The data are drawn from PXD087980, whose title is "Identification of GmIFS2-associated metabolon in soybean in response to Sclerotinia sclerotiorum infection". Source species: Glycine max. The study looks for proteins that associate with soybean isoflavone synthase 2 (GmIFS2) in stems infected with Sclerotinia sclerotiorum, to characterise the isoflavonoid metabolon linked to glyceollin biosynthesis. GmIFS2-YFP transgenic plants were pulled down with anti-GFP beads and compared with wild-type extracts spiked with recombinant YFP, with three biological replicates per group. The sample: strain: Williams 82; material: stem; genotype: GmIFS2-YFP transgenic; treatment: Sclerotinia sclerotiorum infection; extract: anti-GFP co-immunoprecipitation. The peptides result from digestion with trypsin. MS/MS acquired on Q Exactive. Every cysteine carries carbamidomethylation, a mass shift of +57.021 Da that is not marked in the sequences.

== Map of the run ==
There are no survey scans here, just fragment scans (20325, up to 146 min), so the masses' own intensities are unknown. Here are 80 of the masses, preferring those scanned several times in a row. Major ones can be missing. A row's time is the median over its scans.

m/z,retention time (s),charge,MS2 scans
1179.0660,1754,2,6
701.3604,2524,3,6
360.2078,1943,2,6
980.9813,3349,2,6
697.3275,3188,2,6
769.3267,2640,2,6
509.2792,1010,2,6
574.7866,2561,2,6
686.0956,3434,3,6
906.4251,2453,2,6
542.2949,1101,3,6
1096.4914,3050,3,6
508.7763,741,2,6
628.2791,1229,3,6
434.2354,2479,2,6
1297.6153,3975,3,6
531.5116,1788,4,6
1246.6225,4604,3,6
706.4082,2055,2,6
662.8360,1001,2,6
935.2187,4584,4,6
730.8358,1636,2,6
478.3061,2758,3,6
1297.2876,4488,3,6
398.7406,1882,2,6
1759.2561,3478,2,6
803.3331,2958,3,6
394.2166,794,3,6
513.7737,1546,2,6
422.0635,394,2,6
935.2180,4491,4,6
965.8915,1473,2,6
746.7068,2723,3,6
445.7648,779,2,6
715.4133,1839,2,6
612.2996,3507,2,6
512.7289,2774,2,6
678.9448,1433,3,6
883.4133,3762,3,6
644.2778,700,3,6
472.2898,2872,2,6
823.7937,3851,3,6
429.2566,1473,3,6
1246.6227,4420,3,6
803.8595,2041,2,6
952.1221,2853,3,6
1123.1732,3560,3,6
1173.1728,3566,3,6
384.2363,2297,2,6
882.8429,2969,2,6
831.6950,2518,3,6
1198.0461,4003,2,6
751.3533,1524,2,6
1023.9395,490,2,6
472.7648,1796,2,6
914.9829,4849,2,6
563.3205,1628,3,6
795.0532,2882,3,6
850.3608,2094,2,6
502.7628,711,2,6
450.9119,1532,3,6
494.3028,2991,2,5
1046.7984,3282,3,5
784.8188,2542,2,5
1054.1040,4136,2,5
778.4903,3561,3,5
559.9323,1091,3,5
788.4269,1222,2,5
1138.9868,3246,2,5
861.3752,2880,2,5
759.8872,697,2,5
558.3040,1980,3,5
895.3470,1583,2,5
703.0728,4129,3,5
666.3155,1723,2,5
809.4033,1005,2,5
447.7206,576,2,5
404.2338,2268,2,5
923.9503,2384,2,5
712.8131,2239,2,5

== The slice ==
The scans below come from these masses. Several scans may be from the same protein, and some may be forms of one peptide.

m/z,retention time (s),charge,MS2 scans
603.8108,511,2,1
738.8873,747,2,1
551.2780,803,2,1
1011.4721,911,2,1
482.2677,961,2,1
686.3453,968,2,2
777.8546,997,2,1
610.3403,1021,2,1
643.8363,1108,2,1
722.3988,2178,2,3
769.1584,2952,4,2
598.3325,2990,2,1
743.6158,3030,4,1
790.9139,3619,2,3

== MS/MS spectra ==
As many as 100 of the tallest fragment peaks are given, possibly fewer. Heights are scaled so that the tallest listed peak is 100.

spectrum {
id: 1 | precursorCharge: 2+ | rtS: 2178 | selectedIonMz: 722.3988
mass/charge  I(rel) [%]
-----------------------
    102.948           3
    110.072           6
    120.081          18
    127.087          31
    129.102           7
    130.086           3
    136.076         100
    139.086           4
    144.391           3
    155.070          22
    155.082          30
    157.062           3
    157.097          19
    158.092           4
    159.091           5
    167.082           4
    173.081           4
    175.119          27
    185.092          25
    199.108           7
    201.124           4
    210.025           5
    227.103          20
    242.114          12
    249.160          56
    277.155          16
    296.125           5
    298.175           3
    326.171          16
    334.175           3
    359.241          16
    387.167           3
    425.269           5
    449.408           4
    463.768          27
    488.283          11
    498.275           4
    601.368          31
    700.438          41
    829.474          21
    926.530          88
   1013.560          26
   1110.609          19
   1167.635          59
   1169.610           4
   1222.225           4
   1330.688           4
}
Candidate: IYGPSPEVLEALR
Chance of being right: 0.99
Could also be: none close
Peak labels: 127.087 internal GP-CO, 136.076 immonium Y, 155.082 internal GP, 157.097 internal PS-CO, 158.092 y1-NH3, 167.082 internal PS-H2O, 175.119 y1, 185.092 internal PS, 199.108 internal PE-CO, 227.103 internal PE, 242.114 internal GPS, 249.160 a2, 277.155 b2, 326.171 internal PEV, 334.175 b3, 359.241 y3, 463.768 y8++, 488.283 y4, 498.275 y9-H2O++, 601.368 y5, 700.438 y6, 829.474 y7, 926.530 y8, 1013.560 y9, 1110.609 y10, 1167.635 y11, 1330.688 y12

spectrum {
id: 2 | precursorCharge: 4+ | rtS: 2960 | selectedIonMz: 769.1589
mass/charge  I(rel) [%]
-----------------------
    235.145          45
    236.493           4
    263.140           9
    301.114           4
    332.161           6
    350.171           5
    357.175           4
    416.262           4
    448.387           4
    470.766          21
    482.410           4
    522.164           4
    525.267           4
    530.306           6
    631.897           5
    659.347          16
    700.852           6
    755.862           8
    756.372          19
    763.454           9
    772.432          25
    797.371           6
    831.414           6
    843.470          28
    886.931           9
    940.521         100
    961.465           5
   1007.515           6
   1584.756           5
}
Candidate: YVSVGNEVKPEHSFAQFLVPALENIQR via the M+2 peak
Chance of being right: 0.90
Could also be: none close
Peak labels: 235.145 a2, 263.140 b2, 301.114 internal GNE, 332.161 b3-H2O, 350.171 b3, 357.175 internal LEN, 416.262 y3, 470.766 y8++, 525.267 b14+++, 530.306 y4, 659.347 y5, 772.432 y6, 843.470 y7, 886.931 b16++, 940.521 y8

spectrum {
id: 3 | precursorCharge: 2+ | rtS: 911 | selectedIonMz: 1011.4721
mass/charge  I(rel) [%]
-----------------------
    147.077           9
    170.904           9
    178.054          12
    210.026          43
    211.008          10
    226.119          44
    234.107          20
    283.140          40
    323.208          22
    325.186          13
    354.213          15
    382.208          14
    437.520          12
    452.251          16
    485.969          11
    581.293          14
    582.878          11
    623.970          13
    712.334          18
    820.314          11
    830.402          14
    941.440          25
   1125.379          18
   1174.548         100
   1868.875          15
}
Candidate: GPQVYTMAPPKEEMTQSQ
Chance of being right: 0.90
Could also be: none close
Peak labels: 147.077 y1, 234.107 y2, 283.140 b3, 323.208 internal PPK, 325.186 internal PQV, 354.213 a4, 382.208 b4, 452.251 internal PPKE, 581.293 internal PPKEE, 712.334 internal PPKEEM, 1174.548 y10

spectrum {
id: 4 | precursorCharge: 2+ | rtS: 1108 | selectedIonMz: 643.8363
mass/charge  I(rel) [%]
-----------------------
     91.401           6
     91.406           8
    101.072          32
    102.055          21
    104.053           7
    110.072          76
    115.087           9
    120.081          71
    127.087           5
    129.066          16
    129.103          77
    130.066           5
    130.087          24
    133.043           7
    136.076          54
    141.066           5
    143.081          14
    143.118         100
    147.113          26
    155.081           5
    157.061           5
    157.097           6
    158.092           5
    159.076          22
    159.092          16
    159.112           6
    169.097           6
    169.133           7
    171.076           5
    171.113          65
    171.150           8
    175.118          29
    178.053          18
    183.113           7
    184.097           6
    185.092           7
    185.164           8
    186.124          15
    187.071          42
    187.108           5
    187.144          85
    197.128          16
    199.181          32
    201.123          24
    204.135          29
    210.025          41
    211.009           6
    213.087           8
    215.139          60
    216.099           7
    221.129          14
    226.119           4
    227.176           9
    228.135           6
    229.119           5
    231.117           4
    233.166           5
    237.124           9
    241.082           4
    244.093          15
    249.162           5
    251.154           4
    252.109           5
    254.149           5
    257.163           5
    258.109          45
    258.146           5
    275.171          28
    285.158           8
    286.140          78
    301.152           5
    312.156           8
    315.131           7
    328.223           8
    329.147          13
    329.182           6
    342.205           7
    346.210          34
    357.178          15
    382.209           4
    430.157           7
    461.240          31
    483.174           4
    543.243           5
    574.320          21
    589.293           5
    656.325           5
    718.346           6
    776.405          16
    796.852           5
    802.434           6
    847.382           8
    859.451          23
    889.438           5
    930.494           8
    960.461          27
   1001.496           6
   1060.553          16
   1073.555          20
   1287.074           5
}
Candidate: VADAAGDLLDAAGK
Chance of being right: 0.99
Could also be: none close
Peak labels: 129.103 y1-H2O, 130.087 y1-NH3, 143.118 a2, 147.113 y1, 171.113 b2, 186.124 y2-H2O, 187.108 y2-NH3, 204.135 y2, 244.093 internal AGD, 257.163 y3-H2O, 258.109 internal ADA, 258.146 a3, 275.171 y3, 286.140 b3, 315.131 internal DAAG, 329.147 internal ADAA, 329.182 y4-NH3, 342.205 internal DLL, 346.210 y4, 357.178 b4, 461.240 y5, 574.320 y6, 802.434 y8, 859.451 y9, 930.494 y10

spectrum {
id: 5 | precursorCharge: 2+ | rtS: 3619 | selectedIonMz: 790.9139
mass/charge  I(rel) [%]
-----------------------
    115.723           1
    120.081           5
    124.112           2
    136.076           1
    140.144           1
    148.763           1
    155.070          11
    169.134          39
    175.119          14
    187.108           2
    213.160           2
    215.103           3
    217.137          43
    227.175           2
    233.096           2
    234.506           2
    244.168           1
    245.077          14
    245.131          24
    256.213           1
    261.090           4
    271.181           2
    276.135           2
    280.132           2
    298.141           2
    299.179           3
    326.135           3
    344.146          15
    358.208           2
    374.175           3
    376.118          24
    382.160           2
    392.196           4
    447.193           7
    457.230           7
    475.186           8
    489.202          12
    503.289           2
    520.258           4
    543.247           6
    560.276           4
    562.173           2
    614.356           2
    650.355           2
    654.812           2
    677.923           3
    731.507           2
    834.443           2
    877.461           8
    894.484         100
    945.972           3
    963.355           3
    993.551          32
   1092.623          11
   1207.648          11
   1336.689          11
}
Candidate: LMEDVVPFFQSLR
Chance of being right: 0.99
Could also be: none close
Peak labels: 120.081 immonium F, 175.119 y1, 187.108 internal DV-CO, 215.103 internal DV, 217.137 a2, 233.096 internal ME-CO, 245.077 internal ED, 245.131 b2, 261.090 internal ME, 276.135 internal FQ, 326.135 internal EDV-H2O, 344.146 internal EDV, 358.208 y3-NH3, 374.175 b3, 376.118 internal MED, 392.196 internal PFF, 475.186 internal MEDV, 489.202 b4, 503.289 y4, 520.258 internal PFFQ, 650.355 y5, 877.461 y7-NH3, 894.484 y7, 993.551 y8, 1092.623 y9, 1207.648 y10, 1336.689 y11

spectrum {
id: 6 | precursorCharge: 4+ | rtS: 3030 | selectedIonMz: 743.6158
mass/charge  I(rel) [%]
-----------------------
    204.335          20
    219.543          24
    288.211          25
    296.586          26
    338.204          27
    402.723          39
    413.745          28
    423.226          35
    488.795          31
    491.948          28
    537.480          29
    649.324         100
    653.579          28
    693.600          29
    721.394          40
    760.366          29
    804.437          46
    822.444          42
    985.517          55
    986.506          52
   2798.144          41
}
Candidate: RPGAPLETYVFAMFDENQKQPEFEK
Chance of being right: 0.60
Could also be: none close
Peak labels: 402.723 b8-H2O++, 423.226 y3, 649.324 y5, 721.394 b7, 760.366 y6-NH3, 804.437 b8-H2O, 822.444 b8, 985.517 b9

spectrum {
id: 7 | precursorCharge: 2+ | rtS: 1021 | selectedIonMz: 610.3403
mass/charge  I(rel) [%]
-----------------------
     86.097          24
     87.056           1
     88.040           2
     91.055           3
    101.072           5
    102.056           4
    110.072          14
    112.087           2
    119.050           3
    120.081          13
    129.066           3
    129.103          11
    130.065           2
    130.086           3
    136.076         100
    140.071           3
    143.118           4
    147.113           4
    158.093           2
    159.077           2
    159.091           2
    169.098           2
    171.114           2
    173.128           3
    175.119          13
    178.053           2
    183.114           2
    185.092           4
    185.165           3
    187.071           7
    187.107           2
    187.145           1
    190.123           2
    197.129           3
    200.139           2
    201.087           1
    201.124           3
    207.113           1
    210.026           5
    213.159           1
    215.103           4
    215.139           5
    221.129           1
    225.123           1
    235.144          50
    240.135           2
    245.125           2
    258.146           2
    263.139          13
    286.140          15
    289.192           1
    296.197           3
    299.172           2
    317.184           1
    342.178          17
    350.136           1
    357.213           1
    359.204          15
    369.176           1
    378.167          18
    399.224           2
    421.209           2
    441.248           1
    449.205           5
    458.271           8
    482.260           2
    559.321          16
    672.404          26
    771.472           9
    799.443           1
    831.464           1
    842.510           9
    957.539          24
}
Candidate: YVDAVLTVPSR
Chance of being right: 0.99
Could also be: none close
Peak labels: 86.097 immonium L/I, 88.040 immonium D, 112.087 immonium R-NH3, 136.076 immonium Y, 143.118 internal AV-CO, 158.093 y1-NH3, 159.077 internal DA-CO, 171.114 internal AV, 173.128 internal TV-CO, 175.119 y1, 183.114 internal TV-H2O, 185.092 internal PS, 185.165 internal VL-CO, 187.071 internal DA, 187.107 internal VD-CO, 187.145 internal LT-CO, 197.129 internal VP, 201.124 internal TV, 213.159 internal VL, 215.103 internal VD, 215.139 internal LT, 235.144 a2, 245.125 b2-H2O, 263.139 b2, 286.140 internal VDA, 342.178 y3-NH3, 359.204 y3, 378.167 b3, 399.224 internal DAVL, 421.209 a4, 441.248 y4-NH3, 449.205 b4, 458.271 y4, 559.321 y5, 672.404 y6, 771.472 y7, 842.510 y8, 957.539 y9

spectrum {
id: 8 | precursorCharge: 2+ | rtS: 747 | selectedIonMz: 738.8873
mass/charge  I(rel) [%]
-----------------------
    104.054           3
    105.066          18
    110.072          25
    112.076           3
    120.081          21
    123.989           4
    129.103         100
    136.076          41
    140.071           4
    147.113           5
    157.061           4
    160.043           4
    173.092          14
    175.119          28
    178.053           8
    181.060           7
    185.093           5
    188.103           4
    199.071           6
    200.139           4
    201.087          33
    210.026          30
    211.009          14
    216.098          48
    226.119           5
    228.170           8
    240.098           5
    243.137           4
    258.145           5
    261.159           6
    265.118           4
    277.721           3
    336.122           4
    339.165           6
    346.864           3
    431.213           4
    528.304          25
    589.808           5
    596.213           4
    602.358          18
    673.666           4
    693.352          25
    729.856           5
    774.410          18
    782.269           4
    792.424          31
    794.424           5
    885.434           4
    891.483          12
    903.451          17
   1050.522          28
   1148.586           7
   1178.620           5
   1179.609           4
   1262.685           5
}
Candidate: SQIEQVVGSSTSVR
Chance of being right: 0.85
Could also be: none close
Peak labels: 175.119 y1, 188.103 a2, 199.071 b2-NH3, 216.098 b2, 693.352 y7, 774.410 y8-H2O, 792.424 y8, 891.483 y9, 1148.586 y11

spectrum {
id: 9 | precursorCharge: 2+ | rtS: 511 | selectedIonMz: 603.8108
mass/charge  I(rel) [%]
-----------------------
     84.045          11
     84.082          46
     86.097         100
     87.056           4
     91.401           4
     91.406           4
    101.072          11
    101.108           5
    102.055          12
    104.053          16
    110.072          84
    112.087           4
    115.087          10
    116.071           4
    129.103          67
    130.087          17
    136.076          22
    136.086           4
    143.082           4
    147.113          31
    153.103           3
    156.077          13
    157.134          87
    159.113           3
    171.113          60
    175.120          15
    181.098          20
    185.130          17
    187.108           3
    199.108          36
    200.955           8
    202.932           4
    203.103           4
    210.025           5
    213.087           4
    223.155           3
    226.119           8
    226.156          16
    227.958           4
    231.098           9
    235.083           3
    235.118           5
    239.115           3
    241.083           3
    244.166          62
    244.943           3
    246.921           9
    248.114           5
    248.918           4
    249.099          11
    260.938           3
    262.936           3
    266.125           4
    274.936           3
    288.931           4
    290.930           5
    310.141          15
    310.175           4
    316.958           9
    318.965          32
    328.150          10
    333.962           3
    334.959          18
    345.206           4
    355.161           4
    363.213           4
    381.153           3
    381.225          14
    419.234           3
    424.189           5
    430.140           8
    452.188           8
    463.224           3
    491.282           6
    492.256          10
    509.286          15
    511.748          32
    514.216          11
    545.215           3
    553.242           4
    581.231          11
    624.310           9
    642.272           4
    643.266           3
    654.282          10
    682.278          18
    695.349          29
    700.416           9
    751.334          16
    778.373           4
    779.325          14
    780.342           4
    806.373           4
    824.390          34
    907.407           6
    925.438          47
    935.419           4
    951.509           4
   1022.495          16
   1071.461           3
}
Candidate: ALPTEADQHPK
Chance of being right: 0.99
Could also be: none close
Peak labels: 84.045 immonium E-H2O, 84.082 immonium K-NH3, 86.097 immonium L/I, 101.072 immonium Q, 101.108 immonium K, 102.055 immonium E, 110.072 immonium H, 129.103 y1-H2O, 130.087 y1-NH3, 147.113 y1, 157.134 a2, 171.113 internal PT-CO, 181.098 internal PT-H2O, 185.130 b2, 199.108 internal PT, 203.103 internal TE-CO, 213.087 internal TE-H2O, 226.156 y2-H2O, 231.098 internal TE, 235.118 internal HP, 244.166 y2, 266.125 internal QH, 310.141 internal PTE-H2O, 328.150 internal PTE, 363.213 y3-H2O, 381.153 internal DQH, 381.225 y3, 452.188 internal ADQH, 463.224 y8++, 492.256 y4-NH3, 509.286 y4, 511.748 y9++, 514.216 internal PTEAD, 624.310 y5, 642.272 internal PTEADQ, 695.349 y6, 806.373 y7-H2O, 824.390 y7, 925.438 y8, 1022.495 y9

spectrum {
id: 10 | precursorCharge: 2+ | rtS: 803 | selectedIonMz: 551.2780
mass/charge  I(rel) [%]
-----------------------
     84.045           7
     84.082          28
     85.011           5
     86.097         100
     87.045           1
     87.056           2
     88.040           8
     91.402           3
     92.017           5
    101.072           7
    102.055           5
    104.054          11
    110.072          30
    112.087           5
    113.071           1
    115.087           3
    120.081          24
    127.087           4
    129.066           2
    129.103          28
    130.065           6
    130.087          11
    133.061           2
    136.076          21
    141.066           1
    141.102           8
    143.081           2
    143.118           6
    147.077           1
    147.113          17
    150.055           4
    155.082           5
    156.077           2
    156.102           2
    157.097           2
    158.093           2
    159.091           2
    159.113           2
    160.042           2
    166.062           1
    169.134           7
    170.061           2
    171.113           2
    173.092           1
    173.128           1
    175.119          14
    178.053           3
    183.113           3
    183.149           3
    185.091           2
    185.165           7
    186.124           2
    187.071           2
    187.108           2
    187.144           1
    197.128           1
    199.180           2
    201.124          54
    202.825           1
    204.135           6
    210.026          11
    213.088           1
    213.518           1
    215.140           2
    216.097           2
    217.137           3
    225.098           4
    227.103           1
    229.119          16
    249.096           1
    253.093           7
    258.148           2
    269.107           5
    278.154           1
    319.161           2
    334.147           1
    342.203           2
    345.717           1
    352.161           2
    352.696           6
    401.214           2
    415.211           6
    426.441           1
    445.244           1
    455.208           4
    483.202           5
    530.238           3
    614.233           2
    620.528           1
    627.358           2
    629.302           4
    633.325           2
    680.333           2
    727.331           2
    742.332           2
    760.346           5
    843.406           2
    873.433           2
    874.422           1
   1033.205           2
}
Candidate: DIIMVDHMK
Chance of being right: 0.99
Could also be: none close
Peak labels: 84.082 immonium K-NH3, 86.097 immonium L/I, 88.040 a1, 104.054 immonium M, 110.072 immonium H, 129.103 y1-H2O, 130.087 y1-NH3, 147.113 y1, 201.124 a2, 225.098 internal DH-CO, 229.119 b2, 253.093 internal DH, 269.107 internal HM, 278.154 y2, 342.203 b3, 352.161 internal VDH, 415.211 y3, 483.202 internal MVDH, 530.238 y4, 629.302 y5, 742.332 y6-H2O, 760.346 y6, 873.433 y7

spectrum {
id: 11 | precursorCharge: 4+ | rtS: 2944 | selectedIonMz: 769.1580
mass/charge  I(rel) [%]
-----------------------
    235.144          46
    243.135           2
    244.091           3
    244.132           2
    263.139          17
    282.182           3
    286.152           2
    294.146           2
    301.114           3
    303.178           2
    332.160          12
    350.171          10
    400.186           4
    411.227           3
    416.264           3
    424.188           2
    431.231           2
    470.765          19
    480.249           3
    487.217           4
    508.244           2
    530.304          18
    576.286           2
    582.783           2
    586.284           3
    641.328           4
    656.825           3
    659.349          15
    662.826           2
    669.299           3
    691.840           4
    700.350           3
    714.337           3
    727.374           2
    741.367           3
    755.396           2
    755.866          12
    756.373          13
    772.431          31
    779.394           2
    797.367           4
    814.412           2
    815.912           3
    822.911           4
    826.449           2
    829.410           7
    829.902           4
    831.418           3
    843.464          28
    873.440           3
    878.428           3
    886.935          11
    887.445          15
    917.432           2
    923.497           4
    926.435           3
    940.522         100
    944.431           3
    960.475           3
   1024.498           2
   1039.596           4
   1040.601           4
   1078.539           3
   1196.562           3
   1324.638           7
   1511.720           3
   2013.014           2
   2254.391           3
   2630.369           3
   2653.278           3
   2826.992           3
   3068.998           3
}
Candidate: YVSVGNEVKPEHSFAQFLVPALENIQR via the M+2 peak
Chance of being right: 0.99
Could also be: none close
Peak labels: 235.144 a2, 243.135 internal LE, 244.091 internal NE, 244.132 internal SVG, 263.139 b2, 282.182 internal PAL, 286.152 y2-NH3, 301.114 internal GNE, 303.178 y2, 332.160 b3-H2O, 350.171 b3, 400.186 internal VGNE, 411.227 internal PALE, 416.264 y3, 431.231 b4-H2O, 470.765 y8++, 480.249 b9-NH3++, 530.304 y4, 659.349 y5, 669.299 internal PEHSFA, 772.431 y6, 822.911 b15++, 826.449 y7-NH3, 843.464 y7, 878.428 b16-NH3++, 886.935 b16++, 923.497 y8-NH3, 940.522 y8, 960.475 b17++, 1039.596 y9, 1040.601 y9 iso1

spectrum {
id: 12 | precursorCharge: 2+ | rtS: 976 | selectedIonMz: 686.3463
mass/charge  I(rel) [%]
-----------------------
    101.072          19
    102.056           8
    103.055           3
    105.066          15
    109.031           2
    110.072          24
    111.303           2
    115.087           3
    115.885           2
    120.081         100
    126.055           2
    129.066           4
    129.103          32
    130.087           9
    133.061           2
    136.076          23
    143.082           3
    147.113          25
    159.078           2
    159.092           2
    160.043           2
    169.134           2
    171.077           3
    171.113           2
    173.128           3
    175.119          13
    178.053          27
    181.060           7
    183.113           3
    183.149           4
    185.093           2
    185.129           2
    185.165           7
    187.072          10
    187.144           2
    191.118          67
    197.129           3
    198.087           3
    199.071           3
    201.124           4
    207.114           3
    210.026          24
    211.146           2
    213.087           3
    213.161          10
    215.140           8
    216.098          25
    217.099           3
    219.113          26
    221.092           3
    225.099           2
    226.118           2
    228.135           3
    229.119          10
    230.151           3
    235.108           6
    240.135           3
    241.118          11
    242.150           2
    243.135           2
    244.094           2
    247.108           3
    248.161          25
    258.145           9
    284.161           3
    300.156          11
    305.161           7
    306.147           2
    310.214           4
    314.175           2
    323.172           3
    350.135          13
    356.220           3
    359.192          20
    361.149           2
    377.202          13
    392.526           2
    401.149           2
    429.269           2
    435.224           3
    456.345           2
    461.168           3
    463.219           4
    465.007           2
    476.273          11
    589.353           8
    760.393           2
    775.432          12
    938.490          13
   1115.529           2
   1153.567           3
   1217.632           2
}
Candidate: AFSQYGEIVETK
Chance of being right: 0.99
Could also be: none close
Peak labels: 101.072 immonium Q, 102.056 immonium E, 120.081 immonium F, 129.103 y1-H2O, 130.087 y1-NH3, 136.076 immonium Y, 147.113 y1, 159.078 internal GE-CO, 185.165 internal IV-CO, 187.072 internal GE, 191.118 a2, 198.087 internal SQ-H2O, 201.124 internal VE-CO, 207.114 internal FS-CO, 213.161 internal IV, 215.140 internal EI-CO, 216.098 internal SQ, 217.099 internal FS-H2O, 219.113 b2, 221.092 internal YG, 229.119 internal VE, 230.151 y2-H2O, 235.108 internal FS, 243.135 internal EI, 248.161 y2, 300.156 internal GEI, 306.147 b3, 350.135 internal YGE, 359.192 y3-H2O, 377.202 y3, 463.219 internal YGEI, 476.273 y4, 589.353 y5, 775.432 y7, 938.490 y8, 1153.567 y10

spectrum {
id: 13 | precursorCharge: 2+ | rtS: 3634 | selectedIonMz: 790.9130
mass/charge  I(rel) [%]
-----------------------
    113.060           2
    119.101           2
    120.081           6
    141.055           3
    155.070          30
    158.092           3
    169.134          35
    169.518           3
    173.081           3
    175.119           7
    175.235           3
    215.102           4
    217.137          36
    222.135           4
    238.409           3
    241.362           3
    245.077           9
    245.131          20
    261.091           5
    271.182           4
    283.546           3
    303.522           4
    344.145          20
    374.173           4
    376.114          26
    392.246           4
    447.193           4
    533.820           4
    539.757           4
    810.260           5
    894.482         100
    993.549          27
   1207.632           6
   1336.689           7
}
The same precursor as scan 5 and at about the same time. Shared peaks include scan 5's b2, b3, y1, y7, y8 and y11.
Candidate: LMEDVVPFFQSLR
Chance of being right: 0.90
Could also be: none close
Peak labels: 120.081 immonium F, 158.092 y1-NH3, 175.119 y1, 215.102 internal DV, 217.137 a2, 245.077 internal ED, 245.131 b2, 261.091 internal ME, 344.145 internal EDV, 374.173 b3, 376.114 internal MED, 894.482 y7, 993.549 y8, 1336.689 y11

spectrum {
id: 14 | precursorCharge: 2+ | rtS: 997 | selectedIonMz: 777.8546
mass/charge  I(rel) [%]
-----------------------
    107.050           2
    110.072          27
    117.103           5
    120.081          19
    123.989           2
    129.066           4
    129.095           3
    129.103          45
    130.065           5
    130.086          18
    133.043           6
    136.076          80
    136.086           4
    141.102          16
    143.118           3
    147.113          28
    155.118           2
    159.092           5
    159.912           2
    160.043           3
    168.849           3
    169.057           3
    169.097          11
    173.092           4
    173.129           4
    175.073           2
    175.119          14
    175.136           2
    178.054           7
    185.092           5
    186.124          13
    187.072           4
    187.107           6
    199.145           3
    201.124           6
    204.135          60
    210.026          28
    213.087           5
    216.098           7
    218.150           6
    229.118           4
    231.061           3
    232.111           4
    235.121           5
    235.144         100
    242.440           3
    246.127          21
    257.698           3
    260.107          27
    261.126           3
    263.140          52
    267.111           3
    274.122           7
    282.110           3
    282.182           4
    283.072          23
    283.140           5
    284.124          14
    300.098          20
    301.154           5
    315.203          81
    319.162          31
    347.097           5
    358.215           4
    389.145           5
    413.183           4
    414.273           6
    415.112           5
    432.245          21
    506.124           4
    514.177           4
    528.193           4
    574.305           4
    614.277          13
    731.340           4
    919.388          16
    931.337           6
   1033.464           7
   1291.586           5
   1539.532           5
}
Candidate: YVVCIDDDCVPAK via the M+1 peak
Chance of being right: 0.99
Could also be: none close
Peak labels: 129.103 y1-H2O, 130.086 y1-NH3, 133.043 immonium C(cam), 136.076 immonium Y, 147.113 y1, 201.124 y2-NH3, 218.150 y2, 235.144 a2, 263.140 b2, 315.203 y3, 414.273 y4, 506.124 internal DDDC, 574.305 y5, 919.388 y8, 1291.586 y11

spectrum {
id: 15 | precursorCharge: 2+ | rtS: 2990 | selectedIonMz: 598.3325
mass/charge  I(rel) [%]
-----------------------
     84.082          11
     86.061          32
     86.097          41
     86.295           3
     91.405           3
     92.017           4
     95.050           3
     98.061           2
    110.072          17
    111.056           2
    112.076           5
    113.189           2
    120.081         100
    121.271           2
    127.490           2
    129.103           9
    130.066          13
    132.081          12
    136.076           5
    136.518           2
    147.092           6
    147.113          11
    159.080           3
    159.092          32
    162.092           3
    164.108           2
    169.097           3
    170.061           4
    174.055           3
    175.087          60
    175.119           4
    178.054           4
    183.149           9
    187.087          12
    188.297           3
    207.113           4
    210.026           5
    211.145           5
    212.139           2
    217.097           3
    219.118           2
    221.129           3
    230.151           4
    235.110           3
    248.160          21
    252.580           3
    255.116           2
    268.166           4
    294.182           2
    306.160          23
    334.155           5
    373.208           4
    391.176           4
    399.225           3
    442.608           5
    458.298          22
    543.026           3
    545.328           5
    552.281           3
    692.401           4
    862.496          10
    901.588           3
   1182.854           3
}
Candidate: FWGLFSPITK
Chance of being right: 0.99
Could also be: none close
Peak labels: 84.082 immonium K-NH3, 86.097 immonium L/I, 120.081 immonium F, 129.103 y1-H2O, 147.113 y1, 159.092 immonium W, 183.149 internal PI-CO, 211.145 internal PI, 230.151 y2-H2O, 248.160 y2, 306.160 a2, 334.155 b2, 391.176 b3, 399.225 internal SPIT, 458.298 y4, 545.328 y5, 692.401 y6, 862.496 y8

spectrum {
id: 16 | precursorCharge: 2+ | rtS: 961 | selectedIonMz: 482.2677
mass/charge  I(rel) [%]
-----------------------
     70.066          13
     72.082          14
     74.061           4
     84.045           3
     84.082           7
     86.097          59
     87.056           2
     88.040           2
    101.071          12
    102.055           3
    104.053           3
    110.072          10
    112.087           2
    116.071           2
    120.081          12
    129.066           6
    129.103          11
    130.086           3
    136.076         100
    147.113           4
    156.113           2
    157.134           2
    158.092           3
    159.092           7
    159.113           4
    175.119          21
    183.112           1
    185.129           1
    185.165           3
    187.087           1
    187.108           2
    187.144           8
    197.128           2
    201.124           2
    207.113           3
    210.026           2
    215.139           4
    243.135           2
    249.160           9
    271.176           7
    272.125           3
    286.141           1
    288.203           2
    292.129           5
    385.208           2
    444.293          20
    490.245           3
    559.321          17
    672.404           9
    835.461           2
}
Candidate: GAYLDGVIR
Chance of being right: 0.99
Could also be: none close
Peak labels: 72.082 immonium V, 86.097 immonium L/I, 88.040 immonium D, 101.071 a2, 112.087 immonium R-NH3, 129.066 b2, 136.076 immonium Y, 158.092 y1-NH3, 175.119 y1, 271.176 y2-NH3, 272.125 internal DGV, 286.141 internal LDG, 288.203 y2, 292.129 b3, 385.208 internal LDGV, 444.293 y4, 559.321 y5, 672.404 y6, 835.461 y7

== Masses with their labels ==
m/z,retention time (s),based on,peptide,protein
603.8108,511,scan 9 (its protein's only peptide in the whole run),ALPTEADQHPK,60S ribosomal protein L18a (C6SYA5) (rests on one peptide)
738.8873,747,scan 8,SQIEQVVGSSTSVR,UDP-arabinopyranose mutase 5 (A0A0R0ID86)
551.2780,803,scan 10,DIIMVDHMK,Adenosylhomocysteinase (I1K3S4)
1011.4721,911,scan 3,GPQVYTMAPPKEEMTQSQ,-
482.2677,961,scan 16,GAYLDGVIR,"Glucan endo-1,3-beta-glucosidase (Q03773)"
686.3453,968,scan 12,AFSQYGEIVETK,RRM domain-containing protein (K7LP96)
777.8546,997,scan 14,YVVCIDDDCVPAK via the M+1 peak,UDP-arabinopyranose mutase 5 (A0A0R0ID86)
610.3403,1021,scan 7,YVDAVLTVPSR,UDP-arabinopyranose mutase 5 (A0A0R0ID86)
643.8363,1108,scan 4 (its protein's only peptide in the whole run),VADAAGDLLDAAGK,Nodulin-related protein 1 (C6TMA8) (rests on one peptide)
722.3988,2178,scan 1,IYGPSPEVLEALR,"Glucan endo-1,3-beta-glucosidase (Q03773)"
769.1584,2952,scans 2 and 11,YVSVGNEVKPEHSFAQFLVPALENIQR via the M+2 peak,"Glucan endo-1,3-beta-glucosidase (Q03773)"
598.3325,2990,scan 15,FWGLFSPITK,"Glucan endo-1,3-beta-glucosidase (Q03773)"
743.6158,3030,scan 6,RPGAPLETYVFAMFDENQKQPEFEK (uncertain),"Glucan endo-1,3-beta-glucosidase (Q03773), if the peptide is right"
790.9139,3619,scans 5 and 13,LMEDVVPFFQSLR,UDP-arabinopyranose mutase 5 (A0A0R0ID86)

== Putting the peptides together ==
- Scans 1, 2, 11, 15 and 16: 4 peptides of Glucan endo-1,3-beta-glucosidase (Q03773). These scans cover residues 65-77, 121-147, 186-194 and 329-338 of its 347 residues. Scan 6 may belong here too.
- Scans 5, 7, 8, 13 and 14: 4 peptides of UDP-arabinopyranose mutase 5 (LOC121172616, A0A0R0ID86). These scans cover residues 144-157, 175-187, 269-279 and 365-377 of its 427 residues.